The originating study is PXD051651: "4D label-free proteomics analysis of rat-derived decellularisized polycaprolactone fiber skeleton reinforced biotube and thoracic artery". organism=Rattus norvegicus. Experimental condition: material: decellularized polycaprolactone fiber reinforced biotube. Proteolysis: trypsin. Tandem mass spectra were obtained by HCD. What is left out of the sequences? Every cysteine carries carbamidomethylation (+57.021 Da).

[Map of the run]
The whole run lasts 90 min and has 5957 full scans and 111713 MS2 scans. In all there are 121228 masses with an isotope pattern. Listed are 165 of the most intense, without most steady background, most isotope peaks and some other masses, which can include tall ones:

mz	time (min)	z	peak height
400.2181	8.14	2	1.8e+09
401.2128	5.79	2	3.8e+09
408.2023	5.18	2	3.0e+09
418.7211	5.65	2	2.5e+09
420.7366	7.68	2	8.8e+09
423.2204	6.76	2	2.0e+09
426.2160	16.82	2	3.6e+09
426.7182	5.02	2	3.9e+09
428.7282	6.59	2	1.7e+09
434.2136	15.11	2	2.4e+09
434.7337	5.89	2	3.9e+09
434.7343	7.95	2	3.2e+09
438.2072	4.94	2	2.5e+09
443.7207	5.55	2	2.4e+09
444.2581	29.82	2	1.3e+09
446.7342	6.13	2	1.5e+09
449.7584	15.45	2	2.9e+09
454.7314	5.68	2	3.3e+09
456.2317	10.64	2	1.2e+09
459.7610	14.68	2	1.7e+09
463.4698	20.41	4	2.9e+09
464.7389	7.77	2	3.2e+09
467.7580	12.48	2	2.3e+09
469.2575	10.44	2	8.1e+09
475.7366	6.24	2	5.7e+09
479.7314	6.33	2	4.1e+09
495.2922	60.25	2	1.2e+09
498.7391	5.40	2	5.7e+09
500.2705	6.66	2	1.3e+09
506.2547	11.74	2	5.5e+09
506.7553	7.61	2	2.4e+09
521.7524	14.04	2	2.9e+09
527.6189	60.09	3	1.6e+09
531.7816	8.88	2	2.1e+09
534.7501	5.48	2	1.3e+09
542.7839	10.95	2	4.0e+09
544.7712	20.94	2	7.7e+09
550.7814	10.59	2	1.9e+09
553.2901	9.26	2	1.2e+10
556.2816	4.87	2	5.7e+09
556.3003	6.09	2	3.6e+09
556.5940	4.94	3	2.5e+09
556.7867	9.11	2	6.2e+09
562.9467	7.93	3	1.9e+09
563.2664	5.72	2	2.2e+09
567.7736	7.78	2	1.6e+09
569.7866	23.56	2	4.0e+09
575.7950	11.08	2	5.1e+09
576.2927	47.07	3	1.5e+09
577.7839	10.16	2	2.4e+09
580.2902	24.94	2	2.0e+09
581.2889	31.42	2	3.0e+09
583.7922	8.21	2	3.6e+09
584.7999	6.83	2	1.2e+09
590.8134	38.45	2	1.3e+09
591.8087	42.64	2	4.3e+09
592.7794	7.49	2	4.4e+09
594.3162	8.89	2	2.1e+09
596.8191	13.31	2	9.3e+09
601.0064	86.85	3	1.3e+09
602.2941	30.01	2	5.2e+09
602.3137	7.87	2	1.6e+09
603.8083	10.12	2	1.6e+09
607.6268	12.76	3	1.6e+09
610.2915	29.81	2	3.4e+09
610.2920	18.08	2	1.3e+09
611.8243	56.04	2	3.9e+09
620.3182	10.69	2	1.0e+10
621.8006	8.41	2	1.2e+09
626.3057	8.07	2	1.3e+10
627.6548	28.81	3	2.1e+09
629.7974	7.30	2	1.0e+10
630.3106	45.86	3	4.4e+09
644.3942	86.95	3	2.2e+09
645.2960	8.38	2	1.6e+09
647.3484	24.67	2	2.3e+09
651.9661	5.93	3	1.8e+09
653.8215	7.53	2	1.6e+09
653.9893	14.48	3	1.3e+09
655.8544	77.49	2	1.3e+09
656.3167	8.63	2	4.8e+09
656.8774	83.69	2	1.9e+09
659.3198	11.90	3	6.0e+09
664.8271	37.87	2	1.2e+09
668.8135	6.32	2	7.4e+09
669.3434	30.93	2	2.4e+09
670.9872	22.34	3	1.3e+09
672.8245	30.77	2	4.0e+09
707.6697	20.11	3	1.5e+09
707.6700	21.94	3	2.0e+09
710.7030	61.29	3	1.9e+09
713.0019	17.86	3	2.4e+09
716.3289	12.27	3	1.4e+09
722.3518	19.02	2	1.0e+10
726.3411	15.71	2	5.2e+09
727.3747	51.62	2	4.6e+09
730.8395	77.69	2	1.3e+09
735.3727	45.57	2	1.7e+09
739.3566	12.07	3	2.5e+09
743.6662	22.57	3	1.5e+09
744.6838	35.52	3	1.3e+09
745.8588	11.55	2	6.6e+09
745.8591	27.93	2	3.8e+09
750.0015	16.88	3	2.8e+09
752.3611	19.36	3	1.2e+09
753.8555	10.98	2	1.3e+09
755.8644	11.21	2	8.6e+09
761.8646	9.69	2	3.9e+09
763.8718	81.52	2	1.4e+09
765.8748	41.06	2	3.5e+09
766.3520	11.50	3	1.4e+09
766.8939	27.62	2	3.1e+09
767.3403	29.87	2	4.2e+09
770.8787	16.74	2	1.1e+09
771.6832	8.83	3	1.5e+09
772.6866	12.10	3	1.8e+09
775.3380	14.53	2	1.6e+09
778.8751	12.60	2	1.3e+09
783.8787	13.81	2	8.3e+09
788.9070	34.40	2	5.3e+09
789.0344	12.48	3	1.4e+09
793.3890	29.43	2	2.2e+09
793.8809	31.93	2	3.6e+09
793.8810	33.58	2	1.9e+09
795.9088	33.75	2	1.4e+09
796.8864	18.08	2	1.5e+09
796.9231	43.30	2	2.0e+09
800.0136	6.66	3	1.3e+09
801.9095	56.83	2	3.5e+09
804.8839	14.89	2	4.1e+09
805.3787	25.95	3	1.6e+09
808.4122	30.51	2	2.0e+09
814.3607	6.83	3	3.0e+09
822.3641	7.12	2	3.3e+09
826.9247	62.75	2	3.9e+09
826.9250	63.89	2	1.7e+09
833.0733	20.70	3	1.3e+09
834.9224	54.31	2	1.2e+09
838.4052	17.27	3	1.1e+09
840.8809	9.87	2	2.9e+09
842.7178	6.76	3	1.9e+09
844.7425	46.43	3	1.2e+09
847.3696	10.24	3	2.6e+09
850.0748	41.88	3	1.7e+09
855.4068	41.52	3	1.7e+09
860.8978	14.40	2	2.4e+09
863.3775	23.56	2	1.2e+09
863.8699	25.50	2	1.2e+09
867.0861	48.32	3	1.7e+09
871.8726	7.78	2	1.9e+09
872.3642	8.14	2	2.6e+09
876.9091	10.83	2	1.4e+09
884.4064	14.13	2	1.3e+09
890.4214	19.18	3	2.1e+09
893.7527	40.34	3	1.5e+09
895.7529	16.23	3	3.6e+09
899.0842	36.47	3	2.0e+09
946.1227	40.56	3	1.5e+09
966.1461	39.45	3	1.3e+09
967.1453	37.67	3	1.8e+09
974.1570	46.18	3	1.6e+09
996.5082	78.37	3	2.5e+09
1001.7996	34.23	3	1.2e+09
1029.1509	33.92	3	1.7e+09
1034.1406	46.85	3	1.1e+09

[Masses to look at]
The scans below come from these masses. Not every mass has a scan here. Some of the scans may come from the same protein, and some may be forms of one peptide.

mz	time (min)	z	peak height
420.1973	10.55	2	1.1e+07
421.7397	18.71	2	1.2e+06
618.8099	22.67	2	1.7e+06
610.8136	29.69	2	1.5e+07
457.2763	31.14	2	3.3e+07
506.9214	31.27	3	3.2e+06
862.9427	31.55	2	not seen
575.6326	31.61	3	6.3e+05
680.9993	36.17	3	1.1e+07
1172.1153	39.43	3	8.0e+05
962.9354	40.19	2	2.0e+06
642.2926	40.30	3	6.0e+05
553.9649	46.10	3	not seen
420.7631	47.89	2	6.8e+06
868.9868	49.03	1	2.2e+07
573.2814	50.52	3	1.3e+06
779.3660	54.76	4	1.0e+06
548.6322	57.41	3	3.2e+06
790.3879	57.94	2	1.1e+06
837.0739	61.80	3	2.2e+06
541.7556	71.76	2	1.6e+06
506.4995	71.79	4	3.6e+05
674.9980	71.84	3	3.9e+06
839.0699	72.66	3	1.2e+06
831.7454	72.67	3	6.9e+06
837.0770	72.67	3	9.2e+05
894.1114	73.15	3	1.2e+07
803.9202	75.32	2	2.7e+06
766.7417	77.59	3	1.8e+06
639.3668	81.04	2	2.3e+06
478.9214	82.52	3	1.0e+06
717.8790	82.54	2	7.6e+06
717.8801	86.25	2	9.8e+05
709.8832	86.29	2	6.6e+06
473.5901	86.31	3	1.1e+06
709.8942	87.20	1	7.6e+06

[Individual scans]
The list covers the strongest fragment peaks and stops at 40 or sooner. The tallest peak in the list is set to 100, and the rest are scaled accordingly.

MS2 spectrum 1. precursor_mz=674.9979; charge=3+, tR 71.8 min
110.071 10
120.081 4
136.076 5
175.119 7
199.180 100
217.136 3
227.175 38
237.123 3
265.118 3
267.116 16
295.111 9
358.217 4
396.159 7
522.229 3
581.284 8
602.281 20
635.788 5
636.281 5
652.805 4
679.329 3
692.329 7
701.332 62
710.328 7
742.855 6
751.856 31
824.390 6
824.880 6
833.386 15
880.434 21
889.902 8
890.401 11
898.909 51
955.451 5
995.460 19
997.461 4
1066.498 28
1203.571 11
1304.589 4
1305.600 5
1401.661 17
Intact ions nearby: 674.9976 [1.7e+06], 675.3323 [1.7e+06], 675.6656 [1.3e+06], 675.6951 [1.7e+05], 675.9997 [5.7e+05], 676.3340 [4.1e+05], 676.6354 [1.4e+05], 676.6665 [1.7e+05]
Annotated peaks: 175.119 -> y1 +R | 581.284 -> y4 +MQF | 710.328 -> y5 +E | 880.434 -> y7 +GL | 995.460 -> y8 +D | 1066.498 -> y9 +A | 602.281 -> y10++ +H | 652.805 -> y11++ +T | 1401.661 -> y12 +P | 701.332 -> y12++ | 751.856 -> y13++ +T | 833.386 -> y14++ +Y | 898.909 -> y15++ +M | 955.451 -> y16++ +I | 227.175 -> b2 +LI | 358.217 -> b3 +M | 742.855 -> y13-H2O++ | 824.390 -> y14-H2O++ | 824.880 -> y14-NH3++ | 889.902 -> y15-H2O++ | 890.401 -> y15-NH3++ | 199.180 -> a2 | 237.123 -> internal YT-CO | 265.118 -> internal YT | 267.116 -> internal MY-CO | 295.111 -> internal MY | 396.159 -> internal MYT | 522.229 -> internal PTHAD | 110.071 -> imm(H) | 120.081 -> imm(F) | 136.076 -> imm(Y)
What it could be:
1. LIMYTPTHADGLEMQFR (near certain)

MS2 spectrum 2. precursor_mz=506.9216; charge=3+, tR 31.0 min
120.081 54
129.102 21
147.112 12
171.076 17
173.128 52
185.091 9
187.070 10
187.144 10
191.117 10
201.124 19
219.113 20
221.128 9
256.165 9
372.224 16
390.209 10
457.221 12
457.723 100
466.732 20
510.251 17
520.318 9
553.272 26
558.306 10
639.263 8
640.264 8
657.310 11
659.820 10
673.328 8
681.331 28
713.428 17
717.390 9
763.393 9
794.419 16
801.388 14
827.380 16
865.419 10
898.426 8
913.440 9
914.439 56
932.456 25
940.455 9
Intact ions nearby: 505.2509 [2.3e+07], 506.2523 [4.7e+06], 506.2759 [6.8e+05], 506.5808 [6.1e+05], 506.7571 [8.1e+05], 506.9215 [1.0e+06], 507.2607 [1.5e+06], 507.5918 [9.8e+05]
Annotated peaks: 932.456 -> y8 | 466.732 -> y8++ | 510.251 -> y9++ +S | 659.820 -> y12++ +ADL | 201.124 -> b2 +SL | 914.439 -> y8-H2O | 457.723 -> y8-H2O++ | 173.128 -> a2 | 185.091 -> internal SP | 187.070 -> internal AD
What it could be:
1. SLADLSPSTHYTAR (long shot)

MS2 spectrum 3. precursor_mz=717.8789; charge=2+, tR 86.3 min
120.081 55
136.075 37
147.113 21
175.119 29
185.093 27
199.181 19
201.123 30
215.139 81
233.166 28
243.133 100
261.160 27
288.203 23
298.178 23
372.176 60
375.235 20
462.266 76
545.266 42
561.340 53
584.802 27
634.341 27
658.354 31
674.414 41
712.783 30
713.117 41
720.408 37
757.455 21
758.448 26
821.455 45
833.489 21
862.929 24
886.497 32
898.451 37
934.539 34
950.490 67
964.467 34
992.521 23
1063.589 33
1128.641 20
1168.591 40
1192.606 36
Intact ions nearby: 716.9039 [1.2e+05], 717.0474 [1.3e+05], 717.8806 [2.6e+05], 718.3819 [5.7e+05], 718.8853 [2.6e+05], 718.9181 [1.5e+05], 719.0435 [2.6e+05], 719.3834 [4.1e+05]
Annotated peaks: 175.119 -> y1 +R | 288.203 -> y2 +L | 375.235 -> y3 +S | 462.266 -> y4 +S | 561.340 -> y5 +V | 674.414 -> y6 +L | 821.455 -> y7 +M[Oxidation] | 950.490 -> y8 +E | 1063.589 -> y9 +L | 1192.606 -> y10 +E | 243.133 -> b2 +LE | 372.176 -> b3 +E | 757.455 -> y7-CH4SO | 886.497 -> y8-CH4SO | 215.139 -> a2 | 201.123 -> internal SL
What it could be:
1. LEELEM[Oxidation]LVSSLR (near certain)

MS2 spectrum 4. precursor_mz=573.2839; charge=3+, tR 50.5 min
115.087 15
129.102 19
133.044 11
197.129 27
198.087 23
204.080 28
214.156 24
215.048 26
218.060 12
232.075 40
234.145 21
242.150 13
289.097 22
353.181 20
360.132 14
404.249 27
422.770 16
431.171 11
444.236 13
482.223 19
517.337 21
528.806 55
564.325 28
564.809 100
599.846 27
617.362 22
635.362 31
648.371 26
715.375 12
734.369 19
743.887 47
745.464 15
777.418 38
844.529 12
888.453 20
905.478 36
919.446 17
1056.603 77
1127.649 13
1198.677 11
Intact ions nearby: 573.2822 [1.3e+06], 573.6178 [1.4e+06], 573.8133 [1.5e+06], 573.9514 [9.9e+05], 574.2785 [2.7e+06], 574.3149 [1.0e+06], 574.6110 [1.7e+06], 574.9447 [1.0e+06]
Annotated peaks: 617.362 -> y5 | 745.464 -> y6 +K | 844.529 -> y7 +V | 422.770 -> y7++ | 1056.603 -> y9 +PD | 528.806 -> y9++ | 1127.649 -> y10 +A | 564.325 -> y10++ | 1198.677 -> y11 +A | 599.846 -> y11++ | 635.362 -> y12++ +A | 715.375 -> y13++ +C | 743.887 -> y14++ +G | 232.075 -> b2 +AC | 289.097 -> b3 +G | 204.080 -> a2 | 218.060 -> internal CG | 360.132 -> internal GCAA | 133.044 -> imm(C(cam))
What it could be:
1. ACGCAAAPDVKELLSR (near certain)

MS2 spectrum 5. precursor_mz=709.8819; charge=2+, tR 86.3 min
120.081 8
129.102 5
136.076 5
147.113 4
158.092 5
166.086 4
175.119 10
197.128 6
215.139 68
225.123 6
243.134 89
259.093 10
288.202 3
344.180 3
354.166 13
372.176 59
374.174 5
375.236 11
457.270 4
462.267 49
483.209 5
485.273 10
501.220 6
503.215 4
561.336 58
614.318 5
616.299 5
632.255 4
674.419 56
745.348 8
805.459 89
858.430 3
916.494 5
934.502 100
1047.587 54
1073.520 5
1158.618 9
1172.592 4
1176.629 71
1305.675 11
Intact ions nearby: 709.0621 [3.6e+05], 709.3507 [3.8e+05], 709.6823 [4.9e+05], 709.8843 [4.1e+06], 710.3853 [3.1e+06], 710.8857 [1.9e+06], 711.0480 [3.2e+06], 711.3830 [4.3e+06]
Against scan 3, the neutral mass is about 15.99 Da lighter. Recurring here: that scan's b2, b3, y1, y2, y3, y4, y5 and y6. Moved by the same mass: scan 3's y7 to 805.459, y8 to 934.502, y9 to 1047.587, y10 to 1176.629.
Annotated peaks: 175.119 -> y1 +R | 288.202 -> y2 +L | 375.236 -> y3 +S | 462.267 -> y4 +S | 561.336 -> y5 +V | 674.419 -> y6 +L | 805.459 -> y7 +M | 934.502 -> y8 +E | 1047.587 -> y9 +L | 1176.629 -> y10 +E | 1305.675 -> y11 +E | 243.134 -> b2 +LE | 372.176 -> b3 +E | 745.348 -> b6 +LEM | 858.430 -> b7 +L | 158.092 -> y1-NH3 | 916.494 -> y8-H2O | 1158.618 -> y10-H2O | 225.123 -> b2-H2O | 354.166 -> b3-H2O | 215.139 -> a2 | 344.180 -> a3 | 259.093 -> internal EE | 374.174 -> internal LEM | 501.220 -> internal EELE | 503.215 -> internal ELEM
What it could be:
1. LEELEMLVSSLR (near certain)

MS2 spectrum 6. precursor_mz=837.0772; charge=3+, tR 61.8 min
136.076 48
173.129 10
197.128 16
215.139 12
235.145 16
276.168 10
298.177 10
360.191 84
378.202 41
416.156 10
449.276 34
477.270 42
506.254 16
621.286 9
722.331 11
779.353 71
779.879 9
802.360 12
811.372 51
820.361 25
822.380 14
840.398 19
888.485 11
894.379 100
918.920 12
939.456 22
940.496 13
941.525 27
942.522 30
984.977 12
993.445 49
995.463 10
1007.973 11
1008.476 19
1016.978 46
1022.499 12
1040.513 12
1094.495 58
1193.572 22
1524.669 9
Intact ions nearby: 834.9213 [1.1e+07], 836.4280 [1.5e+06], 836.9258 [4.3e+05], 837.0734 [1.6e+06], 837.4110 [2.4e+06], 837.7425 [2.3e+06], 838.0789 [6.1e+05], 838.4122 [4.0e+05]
Annotated peaks: 276.168 -> y2 +TR | 506.254 -> y4 +TE | 621.286 -> y5 +D | 722.331 -> y6 +T | 779.353 -> y7 +G | 894.379 -> y8 +D | 993.445 -> y9 +V | 1094.495 -> y10 +T | 1193.572 -> y11 +V | 1524.669 -> y14 +PSM[Oxidation] | 811.372 -> y15++ +P | 918.920 -> y18++ +TGG | 1016.978 -> y20++ +PV | 215.139 -> b2 +IT | 378.202 -> b3 +Y | 477.270 -> b4 +V | 888.485 -> b9 | 802.360 -> y15-H2O++ | 984.977 -> y20-CH4SO++ | 1007.973 -> y20-H2O++ | 1008.476 -> y20-NH3++ | 197.128 -> b2-H2O | 360.191 -> b3-H2O | 449.276 -> a4 | 298.177 -> internal PVT | 136.076 -> imm(Y)
What it could be:
1. ITYVPVTGGPPSM[Oxidation]VTVDGTDTETR (near certain)

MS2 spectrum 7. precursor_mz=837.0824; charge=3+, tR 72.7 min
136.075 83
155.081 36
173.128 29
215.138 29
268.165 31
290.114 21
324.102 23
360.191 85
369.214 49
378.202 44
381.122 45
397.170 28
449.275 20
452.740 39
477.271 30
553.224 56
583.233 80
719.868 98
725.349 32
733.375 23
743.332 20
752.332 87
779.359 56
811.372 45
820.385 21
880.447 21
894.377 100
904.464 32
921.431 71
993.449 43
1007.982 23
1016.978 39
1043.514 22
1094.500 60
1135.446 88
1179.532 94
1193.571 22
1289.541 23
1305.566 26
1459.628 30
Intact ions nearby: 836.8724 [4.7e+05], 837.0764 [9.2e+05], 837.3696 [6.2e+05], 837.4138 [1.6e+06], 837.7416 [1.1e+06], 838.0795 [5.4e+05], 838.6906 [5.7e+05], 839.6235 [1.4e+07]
Same precursor as scan 6, but 11 min later. Recurring here: scan 6's b4, y7, y8, y9, y10, y11, y15++ and y20++.
Annotated peaks: 779.359 -> y7 | 894.377 -> y8 +D | 993.449 -> y9 +V | 1094.500 -> y10 +T | 1193.571 -> y11 +V | 811.372 -> y15++ | 1016.978 -> y20++ | 215.138 -> b2 +IT | 378.202 -> b3 +Y | 477.271 -> b4 +V | 1007.982 -> y20-H2O++ | 360.191 -> b3-H2O | 449.275 -> a4 | 136.075 -> imm(Y)
What it could be:
1. ITYVPVTGGPPSM[Oxidation]VTVDGTDTETR (very likely)

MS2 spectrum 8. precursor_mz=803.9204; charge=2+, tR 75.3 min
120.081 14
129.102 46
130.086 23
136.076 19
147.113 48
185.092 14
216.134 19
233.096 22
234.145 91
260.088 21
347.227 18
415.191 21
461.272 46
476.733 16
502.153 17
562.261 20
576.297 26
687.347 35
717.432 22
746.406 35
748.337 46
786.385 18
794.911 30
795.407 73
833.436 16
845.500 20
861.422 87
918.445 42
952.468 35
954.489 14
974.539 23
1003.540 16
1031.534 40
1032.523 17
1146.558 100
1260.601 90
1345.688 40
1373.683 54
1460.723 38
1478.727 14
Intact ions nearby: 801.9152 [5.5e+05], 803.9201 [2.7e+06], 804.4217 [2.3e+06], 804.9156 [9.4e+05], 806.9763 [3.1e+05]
Annotated peaks: 147.113 -> y1 +K | 234.145 -> y2 +S | 347.227 -> y3 +L | 461.272 -> y4 +N | 576.297 -> y5 +D | 746.406 -> y7 +GL | 415.191 -> b3 +REE | 562.261 -> b4 +F | 748.337 -> b5 +W | 861.422 -> b6 +L | 918.445 -> b7 +G | 1031.534 -> b8 +L | 1146.558 -> b9 +D | 1260.601 -> b10 +N | 1373.683 -> b11 +L | 687.347 -> b11++ | 1460.723 -> b12 +S | 129.102 -> y1-H2O | 130.086 -> y1-NH3 | 216.134 -> y2-H2O | 1003.540 -> a8 | 1345.688 -> a11 | 794.911 -> parent-H2O++ | 795.407 -> parent-NH3++ | 120.081 -> imm(F)
What it could be:
1. REEFWLGLDNLSK (very likely)

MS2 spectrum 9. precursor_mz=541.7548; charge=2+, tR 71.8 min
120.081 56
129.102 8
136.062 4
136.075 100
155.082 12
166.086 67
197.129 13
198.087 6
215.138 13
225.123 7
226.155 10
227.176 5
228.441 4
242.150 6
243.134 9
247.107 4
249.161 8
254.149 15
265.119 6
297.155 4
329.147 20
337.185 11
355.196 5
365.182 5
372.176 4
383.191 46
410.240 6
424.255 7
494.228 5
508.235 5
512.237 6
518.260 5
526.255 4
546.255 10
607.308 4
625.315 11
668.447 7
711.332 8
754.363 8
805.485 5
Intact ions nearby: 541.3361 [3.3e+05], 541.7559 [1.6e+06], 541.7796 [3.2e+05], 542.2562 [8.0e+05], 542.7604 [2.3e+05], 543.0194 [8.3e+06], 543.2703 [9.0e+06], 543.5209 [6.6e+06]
Annotated peaks: 166.086 -> y1 +F | 329.147 -> y2 +Y | 711.332 -> y6 | 243.134 -> b2 +EL | 372.176 -> b3 +E | 526.255 -> b5 +PG | 625.315 -> b6 +V | 754.363 -> b7 +E | 225.123 -> b2-H2O | 508.235 -> b5-H2O | 607.308 -> b6-H2O | 215.138 -> a2 | 155.082 -> internal PG | 254.149 -> internal PGV | 383.191 -> internal EPGV | 546.255 -> internal PGVEY | 120.081 -> imm(F) | 136.075 -> imm(Y)
What it could be:
1. ELEPGVEYF (near certain)

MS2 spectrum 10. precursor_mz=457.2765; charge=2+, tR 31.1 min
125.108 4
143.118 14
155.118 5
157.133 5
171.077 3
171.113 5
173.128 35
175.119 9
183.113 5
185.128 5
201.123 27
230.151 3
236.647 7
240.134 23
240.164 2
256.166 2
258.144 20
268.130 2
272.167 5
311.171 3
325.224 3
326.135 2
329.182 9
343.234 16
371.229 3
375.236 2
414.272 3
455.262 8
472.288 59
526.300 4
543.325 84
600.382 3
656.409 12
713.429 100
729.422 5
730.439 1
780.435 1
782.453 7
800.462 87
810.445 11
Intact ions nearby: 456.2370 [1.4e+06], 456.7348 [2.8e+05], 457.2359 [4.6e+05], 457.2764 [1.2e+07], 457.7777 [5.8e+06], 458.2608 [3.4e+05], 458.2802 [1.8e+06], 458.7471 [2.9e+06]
Annotated peaks: 175.119 -> y1 +R | 375.236 -> y3 +SI | 472.288 -> y4 +P | 236.647 -> y4++ | 543.325 -> y5 +A | 272.167 -> y5++ | 656.409 -> y6 +I | 713.429 -> y7 +G | 800.462 -> y8 +S | 201.123 -> b2 +LS | 258.144 -> b3 +G | 371.229 -> b4 +I | 455.262 -> y4-NH3 | 526.300 -> y5-NH3 | 782.453 -> y8-H2O | 183.113 -> b2-H2O | 240.134 -> b3-H2O | 173.128 -> a2 | 230.151 -> a3 | 343.234 -> a4 | 143.118 -> internal GI-CO | 157.133 -> internal IA-CO | 171.113 -> internal GI | 185.128 -> internal IA | 329.182 -> internal SGIA
What it could be:
1. LSGIAPSIR (near certain)

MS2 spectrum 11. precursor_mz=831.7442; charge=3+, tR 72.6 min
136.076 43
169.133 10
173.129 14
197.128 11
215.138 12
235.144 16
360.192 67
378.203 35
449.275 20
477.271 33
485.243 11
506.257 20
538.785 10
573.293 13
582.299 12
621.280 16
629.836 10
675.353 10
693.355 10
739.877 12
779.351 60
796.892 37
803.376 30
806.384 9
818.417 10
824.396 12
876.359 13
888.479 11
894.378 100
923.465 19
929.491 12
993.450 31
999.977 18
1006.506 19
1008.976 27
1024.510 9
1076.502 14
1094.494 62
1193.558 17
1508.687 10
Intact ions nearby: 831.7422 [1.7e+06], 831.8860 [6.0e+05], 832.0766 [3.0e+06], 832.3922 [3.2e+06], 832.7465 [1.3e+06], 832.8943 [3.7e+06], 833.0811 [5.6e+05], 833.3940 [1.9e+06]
Against scan 6, the neutral mass is about 16.00 Da lighter. Recurring here: that scan's b9, y4, y5, y7, y8, y9, y10 and y11. Moved by the same mass, divided by the ion's charge: that scan's y14 to 1508.687, y15++ to 803.376, y20++ to 1008.976.
Annotated peaks: 506.257 -> y4 | 621.280 -> y5 +D | 779.351 -> y7 +GT | 894.378 -> y8 +D | 993.450 -> y9 +V | 1094.494 -> y10 +T | 1193.558 -> y11 +V | 1508.687 -> y14 +PSM | 803.376 -> y15++ +P | 1008.976 -> y20++ | 215.138 -> b2 +IT | 378.203 -> b3 +Y | 477.271 -> b4 +V | 888.479 -> b9 | 876.359 -> y8-H2O | 999.977 -> y20-H2O++ | 197.128 -> b2-H2O | 360.192 -> b3-H2O | 449.275 -> a4 | 136.076 -> imm(Y)
What it could be:
1. ITYVPVTGGPPSMVTVDGTDTETR (near certain)

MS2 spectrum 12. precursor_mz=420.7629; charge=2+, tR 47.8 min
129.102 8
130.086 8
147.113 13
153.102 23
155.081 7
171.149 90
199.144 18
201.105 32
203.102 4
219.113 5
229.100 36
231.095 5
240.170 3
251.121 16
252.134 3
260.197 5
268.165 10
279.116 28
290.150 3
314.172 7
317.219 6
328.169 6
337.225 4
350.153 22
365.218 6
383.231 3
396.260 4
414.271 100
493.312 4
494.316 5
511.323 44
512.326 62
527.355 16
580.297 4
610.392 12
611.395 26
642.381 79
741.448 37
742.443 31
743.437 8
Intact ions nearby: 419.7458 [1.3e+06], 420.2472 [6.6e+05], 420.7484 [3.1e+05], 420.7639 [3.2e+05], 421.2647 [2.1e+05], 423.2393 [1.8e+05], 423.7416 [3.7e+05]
Annotated peaks: 147.113 -> y1 +K | 260.197 -> y2 +L | 317.219 -> y3 +G | 414.271 -> y4 +P | 527.355 -> y5 +I | 642.381 -> y6 +D | 741.448 -> y7 +V | 199.144 -> b2 +VV | 314.172 -> b3 +D | 129.102 -> y1-H2O | 130.086 -> y1-NH3 | 396.260 -> y4-H2O | 171.149 -> a2 | 155.081 -> internal PG | 268.165 -> internal IPG
What it could be:
1. VVDIPGLK (near certain)

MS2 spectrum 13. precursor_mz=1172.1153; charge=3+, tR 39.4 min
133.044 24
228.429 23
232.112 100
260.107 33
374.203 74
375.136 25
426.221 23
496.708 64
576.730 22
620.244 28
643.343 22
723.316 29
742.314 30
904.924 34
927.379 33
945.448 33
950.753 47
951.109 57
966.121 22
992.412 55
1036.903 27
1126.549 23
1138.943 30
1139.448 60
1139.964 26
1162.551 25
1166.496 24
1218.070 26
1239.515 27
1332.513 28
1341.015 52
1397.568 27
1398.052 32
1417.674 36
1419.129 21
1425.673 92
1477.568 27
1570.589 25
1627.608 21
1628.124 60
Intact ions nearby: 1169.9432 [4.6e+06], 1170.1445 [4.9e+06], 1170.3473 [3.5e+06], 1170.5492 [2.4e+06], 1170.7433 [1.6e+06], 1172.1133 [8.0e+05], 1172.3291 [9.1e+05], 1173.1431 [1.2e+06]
Annotated peaks: 426.221 -> y4 | 723.316 -> y6 +CH | 992.412 -> y9 +PGD | 496.708 -> y9++ | 576.730 -> y10++ +C | 620.244 -> y11++ +S | 1036.903 -> y19++ | 1138.943 -> y21++ +GF | 1341.015 -> y24++ +CED | 1477.568 -> y26++ +CI | 1627.608 -> y29++ +DGQ | 260.107 -> b2 +CV | 375.136 -> b3 +D | 133.044 -> a1 | 232.112 -> a2 | 1139.448 -> y21++ M+1
What it could be:
1. CVDGQCICEDGFTGSDCAELSCPGDCHGHGR with an M+1 precursor (very likely)

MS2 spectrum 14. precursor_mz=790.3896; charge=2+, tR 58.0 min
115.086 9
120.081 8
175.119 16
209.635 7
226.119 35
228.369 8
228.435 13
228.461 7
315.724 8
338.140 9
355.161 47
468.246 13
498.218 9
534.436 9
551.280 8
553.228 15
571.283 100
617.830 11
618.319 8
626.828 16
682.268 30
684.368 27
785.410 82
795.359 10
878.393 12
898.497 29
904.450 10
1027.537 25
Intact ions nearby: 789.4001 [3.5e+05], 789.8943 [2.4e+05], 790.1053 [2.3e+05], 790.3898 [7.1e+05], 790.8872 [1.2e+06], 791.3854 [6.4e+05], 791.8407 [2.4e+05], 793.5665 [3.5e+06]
Annotated peaks: 175.119 -> y1 +R | 571.283 -> y5 | 684.368 -> y6 +L | 785.410 -> y7 +T | 898.497 -> y8 +I | 1027.537 -> y9 +E | 626.828 -> y11++ +PQ | 553.228 -> b5 | 682.268 -> b6 +E | 795.359 -> b7 +I | 617.830 -> y11-H2O++ | 618.319 -> y11-NH3++ | 878.393 -> b8-H2O | 226.119 -> internal PQ | 355.161 -> internal EPQ | 468.246 -> internal PQEI
What it could be:
1. [Gln->pyro-Glu]-QSEPQEITLPSPDR (very likely)

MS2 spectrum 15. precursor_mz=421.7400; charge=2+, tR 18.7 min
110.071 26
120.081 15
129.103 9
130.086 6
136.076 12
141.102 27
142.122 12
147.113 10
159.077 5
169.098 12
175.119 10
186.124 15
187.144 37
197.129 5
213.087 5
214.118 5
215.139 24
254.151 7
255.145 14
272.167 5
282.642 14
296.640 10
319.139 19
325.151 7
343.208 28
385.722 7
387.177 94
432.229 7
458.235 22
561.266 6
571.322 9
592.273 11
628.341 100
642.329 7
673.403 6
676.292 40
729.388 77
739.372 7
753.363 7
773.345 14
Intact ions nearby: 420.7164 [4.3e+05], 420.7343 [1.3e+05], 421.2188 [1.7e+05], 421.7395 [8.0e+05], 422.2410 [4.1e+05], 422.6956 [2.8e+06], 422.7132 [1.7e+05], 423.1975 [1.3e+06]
Annotated peaks: 175.119 -> y1 +R | 343.208 -> y3 +AP | 458.235 -> y4 +D | 571.322 -> y5 +L | 628.341 -> y6 +G | 729.388 -> y7 +T | 215.139 -> b2 +IT | 255.145 -> y2-NH3 | 197.129 -> b2-H2O | 254.151 -> b3-H2O | 187.144 -> a2 | 141.102 -> internal AP-CO | 159.077 -> internal TG | 169.098 -> internal AP
What it could be:
1. ITGLDAPR (near certain)

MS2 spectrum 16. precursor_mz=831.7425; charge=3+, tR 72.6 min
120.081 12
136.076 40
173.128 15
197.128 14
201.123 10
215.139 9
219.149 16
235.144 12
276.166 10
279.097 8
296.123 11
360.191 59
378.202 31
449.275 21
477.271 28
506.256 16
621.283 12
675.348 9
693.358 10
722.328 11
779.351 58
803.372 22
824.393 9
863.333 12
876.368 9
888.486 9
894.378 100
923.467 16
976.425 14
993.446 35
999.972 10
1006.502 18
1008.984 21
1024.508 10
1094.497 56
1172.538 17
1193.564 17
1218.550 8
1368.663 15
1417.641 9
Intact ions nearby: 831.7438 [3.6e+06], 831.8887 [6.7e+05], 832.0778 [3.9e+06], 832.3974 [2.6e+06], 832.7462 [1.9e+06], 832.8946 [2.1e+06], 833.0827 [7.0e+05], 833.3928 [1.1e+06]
Same precursor as scan 11 and at about the same time. The peaks in common include scan 11's y5, y7, y8, y9, y10, y11, y15++ and y20++.
Annotated peaks: 276.166 -> y2 +TR | 506.256 -> y4 +TE | 621.283 -> y5 +D | 722.328 -> y6 +T | 779.351 -> y7 +G | 894.378 -> y8 +D | 993.446 -> y9 +V | 1094.497 -> y10 +T | 1193.564 -> y11 +V | 803.372 -> y15++ | 1008.984 -> y20++ | 215.139 -> b2 +IT | 378.202 -> b3 +Y | 477.271 -> b4 +V | 888.486 -> b9 | 876.368 -> y8-H2O | 976.425 -> y9-NH3 | 999.972 -> y20-H2O++ | 197.128 -> b2-H2O | 360.191 -> b3-H2O | 449.275 -> a4 | 173.128 -> internal VT-CO | 201.123 -> internal VT | 136.076 -> imm(Y)
What it could be:
1. ITYVPVTGGPPSMVTVDGTDTETR (near certain)

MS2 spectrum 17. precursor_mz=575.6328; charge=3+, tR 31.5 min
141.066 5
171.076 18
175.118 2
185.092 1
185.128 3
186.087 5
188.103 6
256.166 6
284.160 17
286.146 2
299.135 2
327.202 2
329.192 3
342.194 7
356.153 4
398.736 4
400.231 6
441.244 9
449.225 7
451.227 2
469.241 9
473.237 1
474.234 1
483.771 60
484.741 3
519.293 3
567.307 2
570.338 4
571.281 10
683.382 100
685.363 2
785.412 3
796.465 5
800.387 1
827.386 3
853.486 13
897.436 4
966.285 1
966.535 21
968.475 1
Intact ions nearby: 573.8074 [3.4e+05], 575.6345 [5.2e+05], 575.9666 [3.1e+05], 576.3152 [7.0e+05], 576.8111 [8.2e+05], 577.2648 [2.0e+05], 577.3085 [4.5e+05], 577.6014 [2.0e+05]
Against scan 14, this peptide measures about 145.11 Da heavier. The peaks in common include that scan's y1, y5 and y7. Moved by the same mass: scan 14's b6 to 827.386 (b7 here).
Annotated peaks: 175.118 -> y1 +R | 474.234 -> y4 +SPD | 571.281 -> y5 +P | 286.146 -> y5++ | 785.412 -> y7 +TL | 473.237 -> b4 | 827.386 -> b7 +PQE
What it could be:
1. KQSEPQEITLPSPDR (very likely)

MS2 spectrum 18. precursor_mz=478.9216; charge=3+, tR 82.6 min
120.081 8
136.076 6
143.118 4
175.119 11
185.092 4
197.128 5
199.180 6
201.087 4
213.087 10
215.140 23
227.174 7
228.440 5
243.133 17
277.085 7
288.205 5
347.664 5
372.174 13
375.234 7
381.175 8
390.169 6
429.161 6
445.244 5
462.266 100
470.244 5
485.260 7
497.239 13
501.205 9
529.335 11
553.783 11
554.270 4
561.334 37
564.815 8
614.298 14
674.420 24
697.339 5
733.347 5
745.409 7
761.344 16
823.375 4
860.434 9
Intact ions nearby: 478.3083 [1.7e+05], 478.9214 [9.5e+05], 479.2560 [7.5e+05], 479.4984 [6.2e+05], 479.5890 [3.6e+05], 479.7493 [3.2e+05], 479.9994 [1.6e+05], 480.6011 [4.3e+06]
The same neutral mass as scan 3, in a different charge state, but 4 min earlier. Shared peaks include that scan's b2, b3, y1, y2, y3, y4, y5 and y6.
Annotated peaks: 175.119 -> y1 +R | 288.205 -> y2 +L | 375.234 -> y3 +S | 462.266 -> y4 +S | 561.334 -> y5 +V | 674.420 -> y6 +L | 243.133 -> b2 +LE | 372.174 -> b3 +E | 485.260 -> b4 +L | 614.298 -> b5 +E | 761.344 -> b6 +M[Oxidation] | 445.244 -> y4-NH3 | 697.339 -> b6-CH4SO | 215.140 -> a2 | 733.347 -> a6 | 277.085 -> internal EM[Oxidation] | 390.169 -> internal LEM[Oxidation]
What it could be:
1. LEELEM[Oxidation]LVSSLR (near certain)

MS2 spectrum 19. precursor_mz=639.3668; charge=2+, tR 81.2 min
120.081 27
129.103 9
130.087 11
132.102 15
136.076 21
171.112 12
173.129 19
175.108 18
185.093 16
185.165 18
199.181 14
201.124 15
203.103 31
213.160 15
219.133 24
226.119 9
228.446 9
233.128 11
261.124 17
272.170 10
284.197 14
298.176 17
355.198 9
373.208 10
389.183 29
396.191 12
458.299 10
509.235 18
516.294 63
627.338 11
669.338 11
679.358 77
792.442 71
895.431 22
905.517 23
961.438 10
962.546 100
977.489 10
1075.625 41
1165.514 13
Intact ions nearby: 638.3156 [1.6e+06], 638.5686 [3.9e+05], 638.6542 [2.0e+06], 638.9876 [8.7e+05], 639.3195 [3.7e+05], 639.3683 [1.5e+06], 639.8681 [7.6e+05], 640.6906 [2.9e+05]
Annotated peaks: 272.170 -> y2 +PR | 516.294 -> y4 +PF | 679.358 -> y5 +Y | 792.442 -> y6 +L | 905.517 -> y7 +L | 962.546 -> y8 +G | 1075.625 -> y9 +I | 203.103 -> b2 +TT | 373.208 -> b4 +IG | 185.093 -> b2-H2O | 298.176 -> b3-H2O | 355.198 -> b4-H2O | 175.108 -> a2 | 171.112 -> internal IG | 233.128 -> internal YP-CO | 261.124 -> internal YP | 284.197 -> internal IGL | 120.081 -> imm(F) | 136.076 -> imm(Y)
What it could be:
1. TTIGLLYPFPR (near certain)

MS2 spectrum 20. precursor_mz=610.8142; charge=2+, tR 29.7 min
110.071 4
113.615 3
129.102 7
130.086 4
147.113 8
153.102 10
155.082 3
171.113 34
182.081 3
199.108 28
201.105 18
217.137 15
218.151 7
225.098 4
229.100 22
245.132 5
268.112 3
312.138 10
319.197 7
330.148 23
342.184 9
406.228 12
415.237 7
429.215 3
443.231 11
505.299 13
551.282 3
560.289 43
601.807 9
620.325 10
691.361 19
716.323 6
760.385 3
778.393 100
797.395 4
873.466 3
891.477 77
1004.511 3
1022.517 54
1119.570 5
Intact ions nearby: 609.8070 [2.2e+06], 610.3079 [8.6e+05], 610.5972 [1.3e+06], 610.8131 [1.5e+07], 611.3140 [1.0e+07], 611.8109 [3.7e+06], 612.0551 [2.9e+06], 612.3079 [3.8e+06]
Annotated peaks: 147.113 -> y1 +K | 218.151 -> y2 +A | 319.197 -> y3 +T | 406.228 -> y4 +S | 505.299 -> y5 +V | 620.325 -> y6 +D | 691.361 -> y7 +A | 778.393 -> y8 +S | 891.477 -> y9 +L | 1022.517 -> y10 +M | 1119.570 -> y11 +P | 560.289 -> y11++ | 199.108 -> b2 +TP | 330.148 -> b3 +M | 443.231 -> b4 +L | 716.323 -> b7 +SAD | 129.102 -> y1-H2O | 130.086 -> y1-NH3 | 760.385 -> y8-H2O | 873.466 -> y9-H2O | 1004.511 -> y10-H2O | 551.282 -> y11-H2O++ | 312.138 -> b3-H2O | 171.113 -> a2 | 415.237 -> a4 | 601.807 -> parent-H2O++ | 201.105 -> internal PM-CO | 217.137 -> internal ML-CO | 229.100 -> internal PM | 245.132 -> internal ML | 342.184 -> internal PML | 429.215 -> internal PMLS
What it could be:
1. TPMLSADVSTAK (near certain)

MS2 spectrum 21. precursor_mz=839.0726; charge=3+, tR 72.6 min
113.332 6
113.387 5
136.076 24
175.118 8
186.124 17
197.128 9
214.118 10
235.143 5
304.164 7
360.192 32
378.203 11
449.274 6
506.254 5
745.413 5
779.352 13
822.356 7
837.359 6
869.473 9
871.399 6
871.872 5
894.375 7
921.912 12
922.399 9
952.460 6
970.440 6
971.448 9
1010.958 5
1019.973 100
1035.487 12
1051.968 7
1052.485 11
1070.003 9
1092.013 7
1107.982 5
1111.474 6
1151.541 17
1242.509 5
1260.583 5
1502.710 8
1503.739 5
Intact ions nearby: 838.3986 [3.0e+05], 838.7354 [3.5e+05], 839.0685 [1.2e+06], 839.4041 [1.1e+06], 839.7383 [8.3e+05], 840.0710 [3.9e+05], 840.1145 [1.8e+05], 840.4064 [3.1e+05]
Annotated peaks: 175.118 -> y1 +R | 506.254 -> y4 +TET | 779.352 -> y7 +GTD | 871.399 -> y17++ | 921.912 -> y18++ +T | 971.448 -> y19++ +V | 1019.973 -> y20++ +P | 378.203 -> b3 +ITY | 1010.958 -> y20-H2O++ | 197.128 -> b2-H2O | 360.192 -> b3-H2O | 136.076 -> imm(Y)
What it could be:
1. ITYVPVTGGPPSMVTVDGTDTETR with a sodium ion in place of a proton (+21.982 Da); the site is not settled (toss-up)

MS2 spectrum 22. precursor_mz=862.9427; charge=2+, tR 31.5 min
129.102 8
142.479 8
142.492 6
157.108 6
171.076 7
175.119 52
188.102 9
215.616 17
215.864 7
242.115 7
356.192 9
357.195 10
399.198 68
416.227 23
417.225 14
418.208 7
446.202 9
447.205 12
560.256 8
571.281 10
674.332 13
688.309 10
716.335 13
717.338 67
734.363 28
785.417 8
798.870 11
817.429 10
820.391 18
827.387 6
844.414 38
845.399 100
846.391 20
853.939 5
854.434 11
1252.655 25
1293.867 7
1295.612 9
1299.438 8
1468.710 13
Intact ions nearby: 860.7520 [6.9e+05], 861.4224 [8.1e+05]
Same neutral mass as scan 17, at another charge and at about the same time. The peaks in common include that scan's b7, y1, y5 and y7.
Annotated peaks: 175.119 -> y1 +R | 571.281 -> y5 | 785.417 -> y7 +TL | 1252.655 -> y11 | 1468.710 -> y13 +SE | 827.387 -> b7 | 157.108 -> y1-H2O | 853.939 -> parent-H2O++ | 854.434 -> parent-NH3++
What it could be:
1. KQSEPQEITLPSPDR (very likely)

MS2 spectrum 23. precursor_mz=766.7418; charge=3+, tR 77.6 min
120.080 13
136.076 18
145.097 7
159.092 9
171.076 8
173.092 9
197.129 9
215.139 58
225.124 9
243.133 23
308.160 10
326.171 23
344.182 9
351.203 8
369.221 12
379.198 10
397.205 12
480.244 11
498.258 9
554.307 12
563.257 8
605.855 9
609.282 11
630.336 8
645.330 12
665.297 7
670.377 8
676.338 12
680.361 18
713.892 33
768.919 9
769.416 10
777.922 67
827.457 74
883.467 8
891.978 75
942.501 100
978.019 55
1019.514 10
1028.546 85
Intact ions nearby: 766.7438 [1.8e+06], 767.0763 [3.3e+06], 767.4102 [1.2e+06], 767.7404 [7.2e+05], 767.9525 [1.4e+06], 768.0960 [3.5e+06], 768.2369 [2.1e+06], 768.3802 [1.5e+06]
Annotated peaks: 369.221 -> y3 +PPR | 605.855 -> y10++ | 670.377 -> y11++ +E | 713.892 -> y12++ +S | 777.922 -> y13++ +Q | 827.457 -> y14++ +V | 891.978 -> y15++ +E | 942.501 -> y16++ +T | 978.019 -> y17++ +A | 1028.546 -> y18++ +T | 243.133 -> b2 +EL | 344.182 -> b3 +T | 768.919 -> y13-H2O++ | 883.467 -> y15-NH3++ | 225.124 -> b2-H2O | 326.171 -> b3-H2O | 397.205 -> b4-H2O | 498.258 -> b5-H2O | 215.139 -> a2 | 145.097 -> internal TA-CO | 173.092 -> internal TA | 159.092 -> imm(W) | 769.416 -> y13-H2O++ M+1
What it could be:
1. ELTATEVQSETALLTWRPPR (near certain)

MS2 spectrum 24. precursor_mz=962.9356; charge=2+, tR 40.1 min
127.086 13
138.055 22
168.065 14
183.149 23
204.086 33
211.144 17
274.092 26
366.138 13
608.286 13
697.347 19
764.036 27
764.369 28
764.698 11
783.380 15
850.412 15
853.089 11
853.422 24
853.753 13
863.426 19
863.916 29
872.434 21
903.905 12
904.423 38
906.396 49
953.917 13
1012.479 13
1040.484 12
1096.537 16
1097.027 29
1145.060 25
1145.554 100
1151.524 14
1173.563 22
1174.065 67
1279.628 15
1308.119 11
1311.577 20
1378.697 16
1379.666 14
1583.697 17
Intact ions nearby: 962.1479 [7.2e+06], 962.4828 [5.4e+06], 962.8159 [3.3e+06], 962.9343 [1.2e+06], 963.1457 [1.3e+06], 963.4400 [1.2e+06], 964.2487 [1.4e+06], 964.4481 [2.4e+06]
Annotated peaks: 608.286 -> y6 | 850.412 -> y8 +LE | 1151.524 -> y11 +SVD | 1311.577 -> y12 +C | 1583.697 -> y15 +GSQ | 906.396 -> y17++ +PM | 211.144 -> b2 +LP | 183.149 -> a2 | 953.917 -> parent-H2O++
What it could be:
1. LPMGSQCSVDLESTSGEK (very likely)

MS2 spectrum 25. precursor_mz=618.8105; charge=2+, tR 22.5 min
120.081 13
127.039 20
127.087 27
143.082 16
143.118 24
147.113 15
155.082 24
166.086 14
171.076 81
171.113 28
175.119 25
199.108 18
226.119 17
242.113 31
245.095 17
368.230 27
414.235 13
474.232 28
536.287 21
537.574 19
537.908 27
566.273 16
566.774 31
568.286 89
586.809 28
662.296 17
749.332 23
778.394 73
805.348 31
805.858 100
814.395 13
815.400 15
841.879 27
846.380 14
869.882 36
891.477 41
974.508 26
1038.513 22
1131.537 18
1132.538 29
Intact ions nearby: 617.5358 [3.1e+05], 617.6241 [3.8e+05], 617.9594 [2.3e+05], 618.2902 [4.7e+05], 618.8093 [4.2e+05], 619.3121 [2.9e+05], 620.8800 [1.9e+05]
Compared with scan 20, the neutral mass is about 15.99 Da heavier. Recurring here: that scan's b2, y1, y8 and y9. Moved by the same mass, divided by the ion's charge: that scan's y10 to 1038.513, y11++ to 568.286.
Annotated peaks: 147.113 -> y1 +K | 778.394 -> y8 | 891.477 -> y9 +L | 1038.513 -> y10 +M[Oxidation] | 568.286 -> y11++ +P | 199.108 -> b2 +TP | 974.508 -> y10-CH4SO | 536.287 -> y11-CH4SO++ | 171.113 -> a2 | 586.809 -> parent-CH4SO++
What it could be:
1. TPM[Oxidation]LSADVSTAK (very likely)

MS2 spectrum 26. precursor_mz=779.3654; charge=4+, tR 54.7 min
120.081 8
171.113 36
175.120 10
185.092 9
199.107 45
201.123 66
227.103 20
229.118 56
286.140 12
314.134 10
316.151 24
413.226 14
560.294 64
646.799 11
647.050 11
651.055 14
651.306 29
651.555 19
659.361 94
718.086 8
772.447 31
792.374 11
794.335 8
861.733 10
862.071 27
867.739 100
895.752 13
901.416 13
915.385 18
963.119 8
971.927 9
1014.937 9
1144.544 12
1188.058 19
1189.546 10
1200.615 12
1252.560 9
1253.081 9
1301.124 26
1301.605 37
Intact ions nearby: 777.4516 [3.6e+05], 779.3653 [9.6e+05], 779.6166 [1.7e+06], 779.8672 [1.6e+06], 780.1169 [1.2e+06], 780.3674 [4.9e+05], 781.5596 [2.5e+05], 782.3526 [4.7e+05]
Annotated peaks: 175.120 -> y1 +R | 413.226 -> y3 +TH | 560.294 -> y4 +F | 659.361 -> y5 +V | 772.447 -> y6 +I | 1200.615 -> y10 | 1144.544 -> y20++ | 1188.058 -> y21++ +S | 792.374 -> y21+++ | 867.739 -> y23+++ +PE | 901.416 -> y24+++ +T | 229.118 -> b2 +DL | 316.151 -> b3 +S | 201.123 -> a2 | 171.113 -> internal PT-CO | 185.092 -> internal SP | 199.107 -> internal PT | 227.103 -> internal PE | 286.140 -> internal SPT | 314.134 -> internal PES | 120.081 -> imm(F)
What it could be:
1. DLSPTPESSGSFQEHTVDGENQIVFTHR (very likely)

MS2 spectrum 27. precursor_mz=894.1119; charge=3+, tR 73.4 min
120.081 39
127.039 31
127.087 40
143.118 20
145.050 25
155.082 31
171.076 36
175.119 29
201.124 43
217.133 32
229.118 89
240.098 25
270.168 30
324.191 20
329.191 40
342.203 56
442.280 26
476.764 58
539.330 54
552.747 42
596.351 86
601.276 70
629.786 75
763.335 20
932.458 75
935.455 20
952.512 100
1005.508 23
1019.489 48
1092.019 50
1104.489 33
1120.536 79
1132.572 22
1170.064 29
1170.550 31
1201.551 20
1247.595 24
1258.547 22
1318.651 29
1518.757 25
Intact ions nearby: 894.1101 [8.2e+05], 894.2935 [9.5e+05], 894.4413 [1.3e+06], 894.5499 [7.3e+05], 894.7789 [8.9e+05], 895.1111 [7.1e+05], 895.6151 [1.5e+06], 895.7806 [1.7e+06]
Annotated peaks: 175.119 -> y1 +R | 932.458 -> y8 | 1019.489 -> y9 +S | 1132.572 -> y10 +L | 1247.595 -> y11 +D | 1318.651 -> y12 +A | 1518.757 -> y14 +SL | 935.455 -> y17++ +TSY | 1092.019 -> y20++ +PDT | 1120.536 -> y21++ +G | 1170.064 -> y22++ +V | 229.118 -> b2 +EV | 342.203 -> b3 +I | 329.191 -> y3-H2O | 324.191 -> b3-H2O | 201.124 -> a2 | 127.087 -> internal GP-CO | 155.082 -> internal GP
What it could be:
1. EVIVGPDTTSYSLADLSPSTHYTAR (near certain)

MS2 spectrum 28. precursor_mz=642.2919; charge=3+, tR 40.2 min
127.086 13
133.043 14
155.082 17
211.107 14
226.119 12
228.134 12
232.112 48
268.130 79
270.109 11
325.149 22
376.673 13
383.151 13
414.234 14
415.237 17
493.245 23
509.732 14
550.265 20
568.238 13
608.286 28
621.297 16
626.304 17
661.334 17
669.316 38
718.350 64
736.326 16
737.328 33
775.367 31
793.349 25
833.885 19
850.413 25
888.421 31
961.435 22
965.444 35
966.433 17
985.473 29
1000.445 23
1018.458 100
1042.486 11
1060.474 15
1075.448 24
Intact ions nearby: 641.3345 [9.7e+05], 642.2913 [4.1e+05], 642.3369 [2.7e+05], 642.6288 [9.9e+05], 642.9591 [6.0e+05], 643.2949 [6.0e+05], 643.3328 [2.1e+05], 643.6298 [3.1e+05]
Annotated peaks: 608.286 -> y6 | 737.328 -> y7 +E | 850.413 -> y8 +L | 965.444 -> y9 +D | 1075.448 -> b10 | 133.043 -> imm(C(cam))
What it could be:
1. LPMGSQCSVDLESTSGEK (toss-up)

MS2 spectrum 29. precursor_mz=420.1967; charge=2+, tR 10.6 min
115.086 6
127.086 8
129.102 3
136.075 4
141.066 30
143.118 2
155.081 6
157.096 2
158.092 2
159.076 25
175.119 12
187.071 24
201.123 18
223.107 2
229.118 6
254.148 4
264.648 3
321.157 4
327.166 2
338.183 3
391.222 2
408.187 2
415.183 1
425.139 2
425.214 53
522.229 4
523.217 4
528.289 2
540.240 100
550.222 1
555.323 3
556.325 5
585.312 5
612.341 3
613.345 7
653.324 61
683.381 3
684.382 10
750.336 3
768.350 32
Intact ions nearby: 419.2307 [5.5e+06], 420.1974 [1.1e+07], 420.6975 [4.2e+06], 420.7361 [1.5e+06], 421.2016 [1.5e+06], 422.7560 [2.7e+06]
Annotated peaks: 175.119 -> y1 +R | 338.183 -> y2 +Y | 425.214 -> y3 +S | 540.240 -> y4 +D | 653.324 -> y5 +I | 327.166 -> y5++ | 768.350 -> y6 +D | 187.071 -> b2 +AD | 415.183 -> b4 +ID | 158.092 -> y1-NH3 | 321.157 -> y2-NH3 | 408.187 -> y3-NH3 | 522.229 -> y4-H2O | 523.217 -> y4-NH3 | 750.336 -> y6-H2O | 159.076 -> a2 | 201.123 -> internal DI-CO | 229.118 -> internal DI | 136.075 -> imm(Y)
What it could be:
1. ADIDSYR (near certain)

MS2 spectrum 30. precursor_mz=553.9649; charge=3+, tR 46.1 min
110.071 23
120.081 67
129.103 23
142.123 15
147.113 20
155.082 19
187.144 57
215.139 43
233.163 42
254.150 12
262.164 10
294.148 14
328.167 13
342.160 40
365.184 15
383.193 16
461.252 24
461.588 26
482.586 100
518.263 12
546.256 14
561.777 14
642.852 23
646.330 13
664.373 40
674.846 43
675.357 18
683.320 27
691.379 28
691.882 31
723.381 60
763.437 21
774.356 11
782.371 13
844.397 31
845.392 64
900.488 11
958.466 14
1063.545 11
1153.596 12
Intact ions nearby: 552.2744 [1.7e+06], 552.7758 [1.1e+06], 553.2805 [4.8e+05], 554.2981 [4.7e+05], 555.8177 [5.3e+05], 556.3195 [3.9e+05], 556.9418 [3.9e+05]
Annotated peaks: 147.113 -> y1 +K | 294.148 -> y2 +M[Oxidation] | 365.184 -> y3 +A | 664.373 -> y6 +SVI | 763.437 -> y7 +V | 900.488 -> y8 +H | 1063.545 -> y9 +Y | 646.330 -> y11++ +VE | 674.846 -> y12++ +G | 723.381 -> y13++ +P | 482.586 -> y13+++ | 215.139 -> b2 +LT | 129.103 -> y1-H2O | 461.252 -> y4-NH3 | 642.852 -> y12-CH4SO++ | 691.379 -> y13-CH4SO++ | 187.144 -> a2 | 254.150 -> internal PGV | 383.193 -> internal PGVE | 546.256 -> internal PGVEY | 110.071 -> imm(H) | 691.882 -> y13-CH4SO++ M+1
What it could be:
1. LTPGVEYHVSVIAM[Oxidation]K (near certain)

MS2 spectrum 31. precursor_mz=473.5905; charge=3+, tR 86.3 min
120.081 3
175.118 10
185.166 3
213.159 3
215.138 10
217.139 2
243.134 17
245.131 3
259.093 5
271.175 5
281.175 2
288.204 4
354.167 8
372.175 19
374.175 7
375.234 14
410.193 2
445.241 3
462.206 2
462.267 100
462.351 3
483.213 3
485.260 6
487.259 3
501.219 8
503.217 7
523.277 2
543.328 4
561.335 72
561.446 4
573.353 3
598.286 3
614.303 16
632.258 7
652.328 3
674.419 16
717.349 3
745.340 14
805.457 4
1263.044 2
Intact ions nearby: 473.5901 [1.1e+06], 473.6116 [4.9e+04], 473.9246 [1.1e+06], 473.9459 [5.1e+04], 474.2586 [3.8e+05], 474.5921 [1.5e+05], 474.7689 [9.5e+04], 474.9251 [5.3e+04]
Same neutral mass as scan 5, at another charge and at about the same time. Recurring here: that scan's b6, y1, y2, y3, y4, y5, y6 and y7.
Annotated peaks: 175.118 -> y1 +R | 288.204 -> y2 +L | 375.234 -> y3 +S | 462.267 -> y4 +S | 561.335 -> y5 +V | 281.175 -> y5++ | 674.419 -> y6 +L | 805.457 -> y7 +M | 243.134 -> b2 +LE | 372.175 -> b3 +E | 485.260 -> b4 +L | 614.303 -> b5 +E | 745.340 -> b6 +M | 271.175 -> y2-NH3 | 445.241 -> y4-NH3 | 543.328 -> y5-H2O | 354.167 -> b3-H2O | 215.138 -> a2 | 717.349 -> a6 | 185.166 -> internal LV-CO | 213.159 -> internal LV | 245.131 -> internal ML | 259.093 -> internal EE | 374.175 -> internal LEM | 487.259 -> internal LEML | 501.219 -> internal EELE | 503.217 -> internal ELEM
What it could be:
1. LEELEMLVSSLR (near certain)

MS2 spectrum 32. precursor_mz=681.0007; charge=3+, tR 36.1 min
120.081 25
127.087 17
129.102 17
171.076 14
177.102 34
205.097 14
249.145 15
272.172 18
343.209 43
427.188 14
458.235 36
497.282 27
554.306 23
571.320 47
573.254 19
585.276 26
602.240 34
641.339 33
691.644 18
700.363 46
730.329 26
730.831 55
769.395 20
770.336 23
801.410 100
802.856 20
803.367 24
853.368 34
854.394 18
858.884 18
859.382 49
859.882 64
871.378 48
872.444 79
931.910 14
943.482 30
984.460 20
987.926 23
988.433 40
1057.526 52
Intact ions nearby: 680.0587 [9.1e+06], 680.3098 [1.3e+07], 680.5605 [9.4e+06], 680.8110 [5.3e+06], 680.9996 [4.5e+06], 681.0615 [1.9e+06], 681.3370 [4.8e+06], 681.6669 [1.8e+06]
Annotated peaks: 272.172 -> y2 +PR | 343.209 -> y3 +A | 458.235 -> y4 +D | 571.320 -> y5 +I | 700.363 -> y6 +E | 801.410 -> y7 +T | 872.444 -> y8 +A | 943.482 -> y9 +A | 1057.526 -> y10 +N | 602.240 -> b6 | 770.336 -> b8 +PA | 871.378 -> b9 +T | 984.460 -> b10 +I | 585.276 -> b12++ +NA | 853.368 -> b9-H2O | 427.188 -> b9-H2O++
What it could be:
1. GDKEGDPATINAATEIDAPR (near certain)

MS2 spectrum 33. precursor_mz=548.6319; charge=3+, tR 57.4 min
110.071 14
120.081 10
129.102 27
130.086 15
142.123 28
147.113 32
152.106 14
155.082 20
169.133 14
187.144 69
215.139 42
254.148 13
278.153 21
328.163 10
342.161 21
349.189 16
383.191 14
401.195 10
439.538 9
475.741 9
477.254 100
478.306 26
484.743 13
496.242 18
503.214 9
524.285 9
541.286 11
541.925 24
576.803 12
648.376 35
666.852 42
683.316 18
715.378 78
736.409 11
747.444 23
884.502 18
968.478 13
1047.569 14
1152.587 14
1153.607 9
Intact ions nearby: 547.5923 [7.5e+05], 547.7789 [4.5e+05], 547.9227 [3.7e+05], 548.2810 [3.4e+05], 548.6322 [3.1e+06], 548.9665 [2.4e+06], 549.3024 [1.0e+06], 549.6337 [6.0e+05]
Against scan 30, this peptide measures about 16.00 Da lighter. Shared peaks include scan 30's b2 and y1. Moved by the same mass: that scan's y2 to 278.153, y3 to 349.189, y6 to 648.376, y7 to 747.444, y8 to 884.502.
Annotated peaks: 147.113 -> y1 +K | 278.153 -> y2 +M | 349.189 -> y3 +A | 648.376 -> y6 +SVI | 747.444 -> y7 +V | 884.502 -> y8 +H | 1047.569 -> y9 +Y | 524.285 -> y9++ | 666.852 -> y12++ +GVE | 715.378 -> y13++ +P | 477.254 -> y13+++ | 215.139 -> b2 +LT | 129.102 -> y1-H2O | 130.086 -> y1-NH3 | 187.144 -> a2 | 155.082 -> internal PG | 254.148 -> internal PGV | 383.191 -> internal PGVE | 683.316 -> internal PGVEYH | 110.071 -> imm(H)
What it could be:
1. LTPGVEYHVSVIAMK (near certain)

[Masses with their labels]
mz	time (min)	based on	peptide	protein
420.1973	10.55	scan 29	ADIDSYR	Tnc
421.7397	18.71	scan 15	ITGLDAPR	Tnc
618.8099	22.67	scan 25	TPM[Oxidation]LSADVSTAK	Tnc
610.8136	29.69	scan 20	TPMLSADVSTAK	Tnc
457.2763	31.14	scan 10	LSGIAPSIR	Tnc
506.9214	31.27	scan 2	SLADLSPSTHYTAR (only a guess)	Tnc, if the peptide is right
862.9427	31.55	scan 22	KQSEPQEITLPSPDR	Tnc
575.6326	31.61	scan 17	KQSEPQEITLPSPDR	Tnc
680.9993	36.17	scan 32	GDKEGDPATINAATEIDAPR	Tnc
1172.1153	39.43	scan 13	CVDGQCICEDGFTGSDCAELSCPGDCHGHGR with an M+1 precursor	Tnc
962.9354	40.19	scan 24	LPMGSQCSVDLESTSGEK	Tnc
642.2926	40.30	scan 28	LPMGSQCSVDLESTSGEK (uncertain)	Tnc, if the peptide is right
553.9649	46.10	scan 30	LTPGVEYHVSVIAM[Oxidation]K	Tnc
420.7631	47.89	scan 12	VVDIPGLK	Tnc
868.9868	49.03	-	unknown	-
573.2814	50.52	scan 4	ACGCAAAPDVKELLSR	Tnc
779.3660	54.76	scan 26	DLSPTPESSGSFQEHTVDGENQIVFTHR	Tnc
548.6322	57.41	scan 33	LTPGVEYHVSVIAMK	Tnc
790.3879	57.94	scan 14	[Gln->pyro-Glu]-QSEPQEITLPSPDR	Tnc
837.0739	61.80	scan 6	ITYVPVTGGPPSM[Oxidation]VTVDGTDTETR	Tnc
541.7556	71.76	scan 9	ELEPGVEYF	Tnc
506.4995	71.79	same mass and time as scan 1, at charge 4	LIMYTPTHADGLEMQFR	Tnc
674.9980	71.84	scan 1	LIMYTPTHADGLEMQFR	Tnc
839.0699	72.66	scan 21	ITYVPVTGGPPSMVTVDGTDTETR and a sodium ion in place of a proton (+21.982 Da), position not fixed by the fragments (only a guess)	Tnc, if the peptide is right
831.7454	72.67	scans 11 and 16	ITYVPVTGGPPSMVTVDGTDTETR	Tnc
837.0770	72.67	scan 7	ITYVPVTGGPPSM[Oxidation]VTVDGTDTETR	Tnc
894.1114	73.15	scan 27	EVIVGPDTTSYSLADLSPSTHYTAR	Tnc
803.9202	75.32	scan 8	REEFWLGLDNLSK	Tnc
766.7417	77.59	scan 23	ELTATEVQSETALLTWRPPR	a variant or close relative of Tnc
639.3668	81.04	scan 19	TTIGLLYPFPR	Tnc
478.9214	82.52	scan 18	LEELEM[Oxidation]LVSSLR	Tnc
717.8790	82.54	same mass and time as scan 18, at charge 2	LEELEM[Oxidation]LVSSLR	Tnc
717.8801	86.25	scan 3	LEELEM[Oxidation]LVSSLR	Tnc
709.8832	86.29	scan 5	LEELEMLVSSLR	Tnc
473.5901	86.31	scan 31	LEELEMLVSSLR	Tnc
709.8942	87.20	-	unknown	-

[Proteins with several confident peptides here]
- Scans 1, 3, 4, 5, 6, 7, 8, 9, 10, 11, 12, 13, 14, 15, 16, 17, 18, 19, 20, 22, 23, 24, 25, 26, 27, 29, 30, 31, 32 and 33: 21 peptides of Tenascin (Tnc, B2LYI9) or of its close relatives. Scans 2, 21 and 28 may belong here too.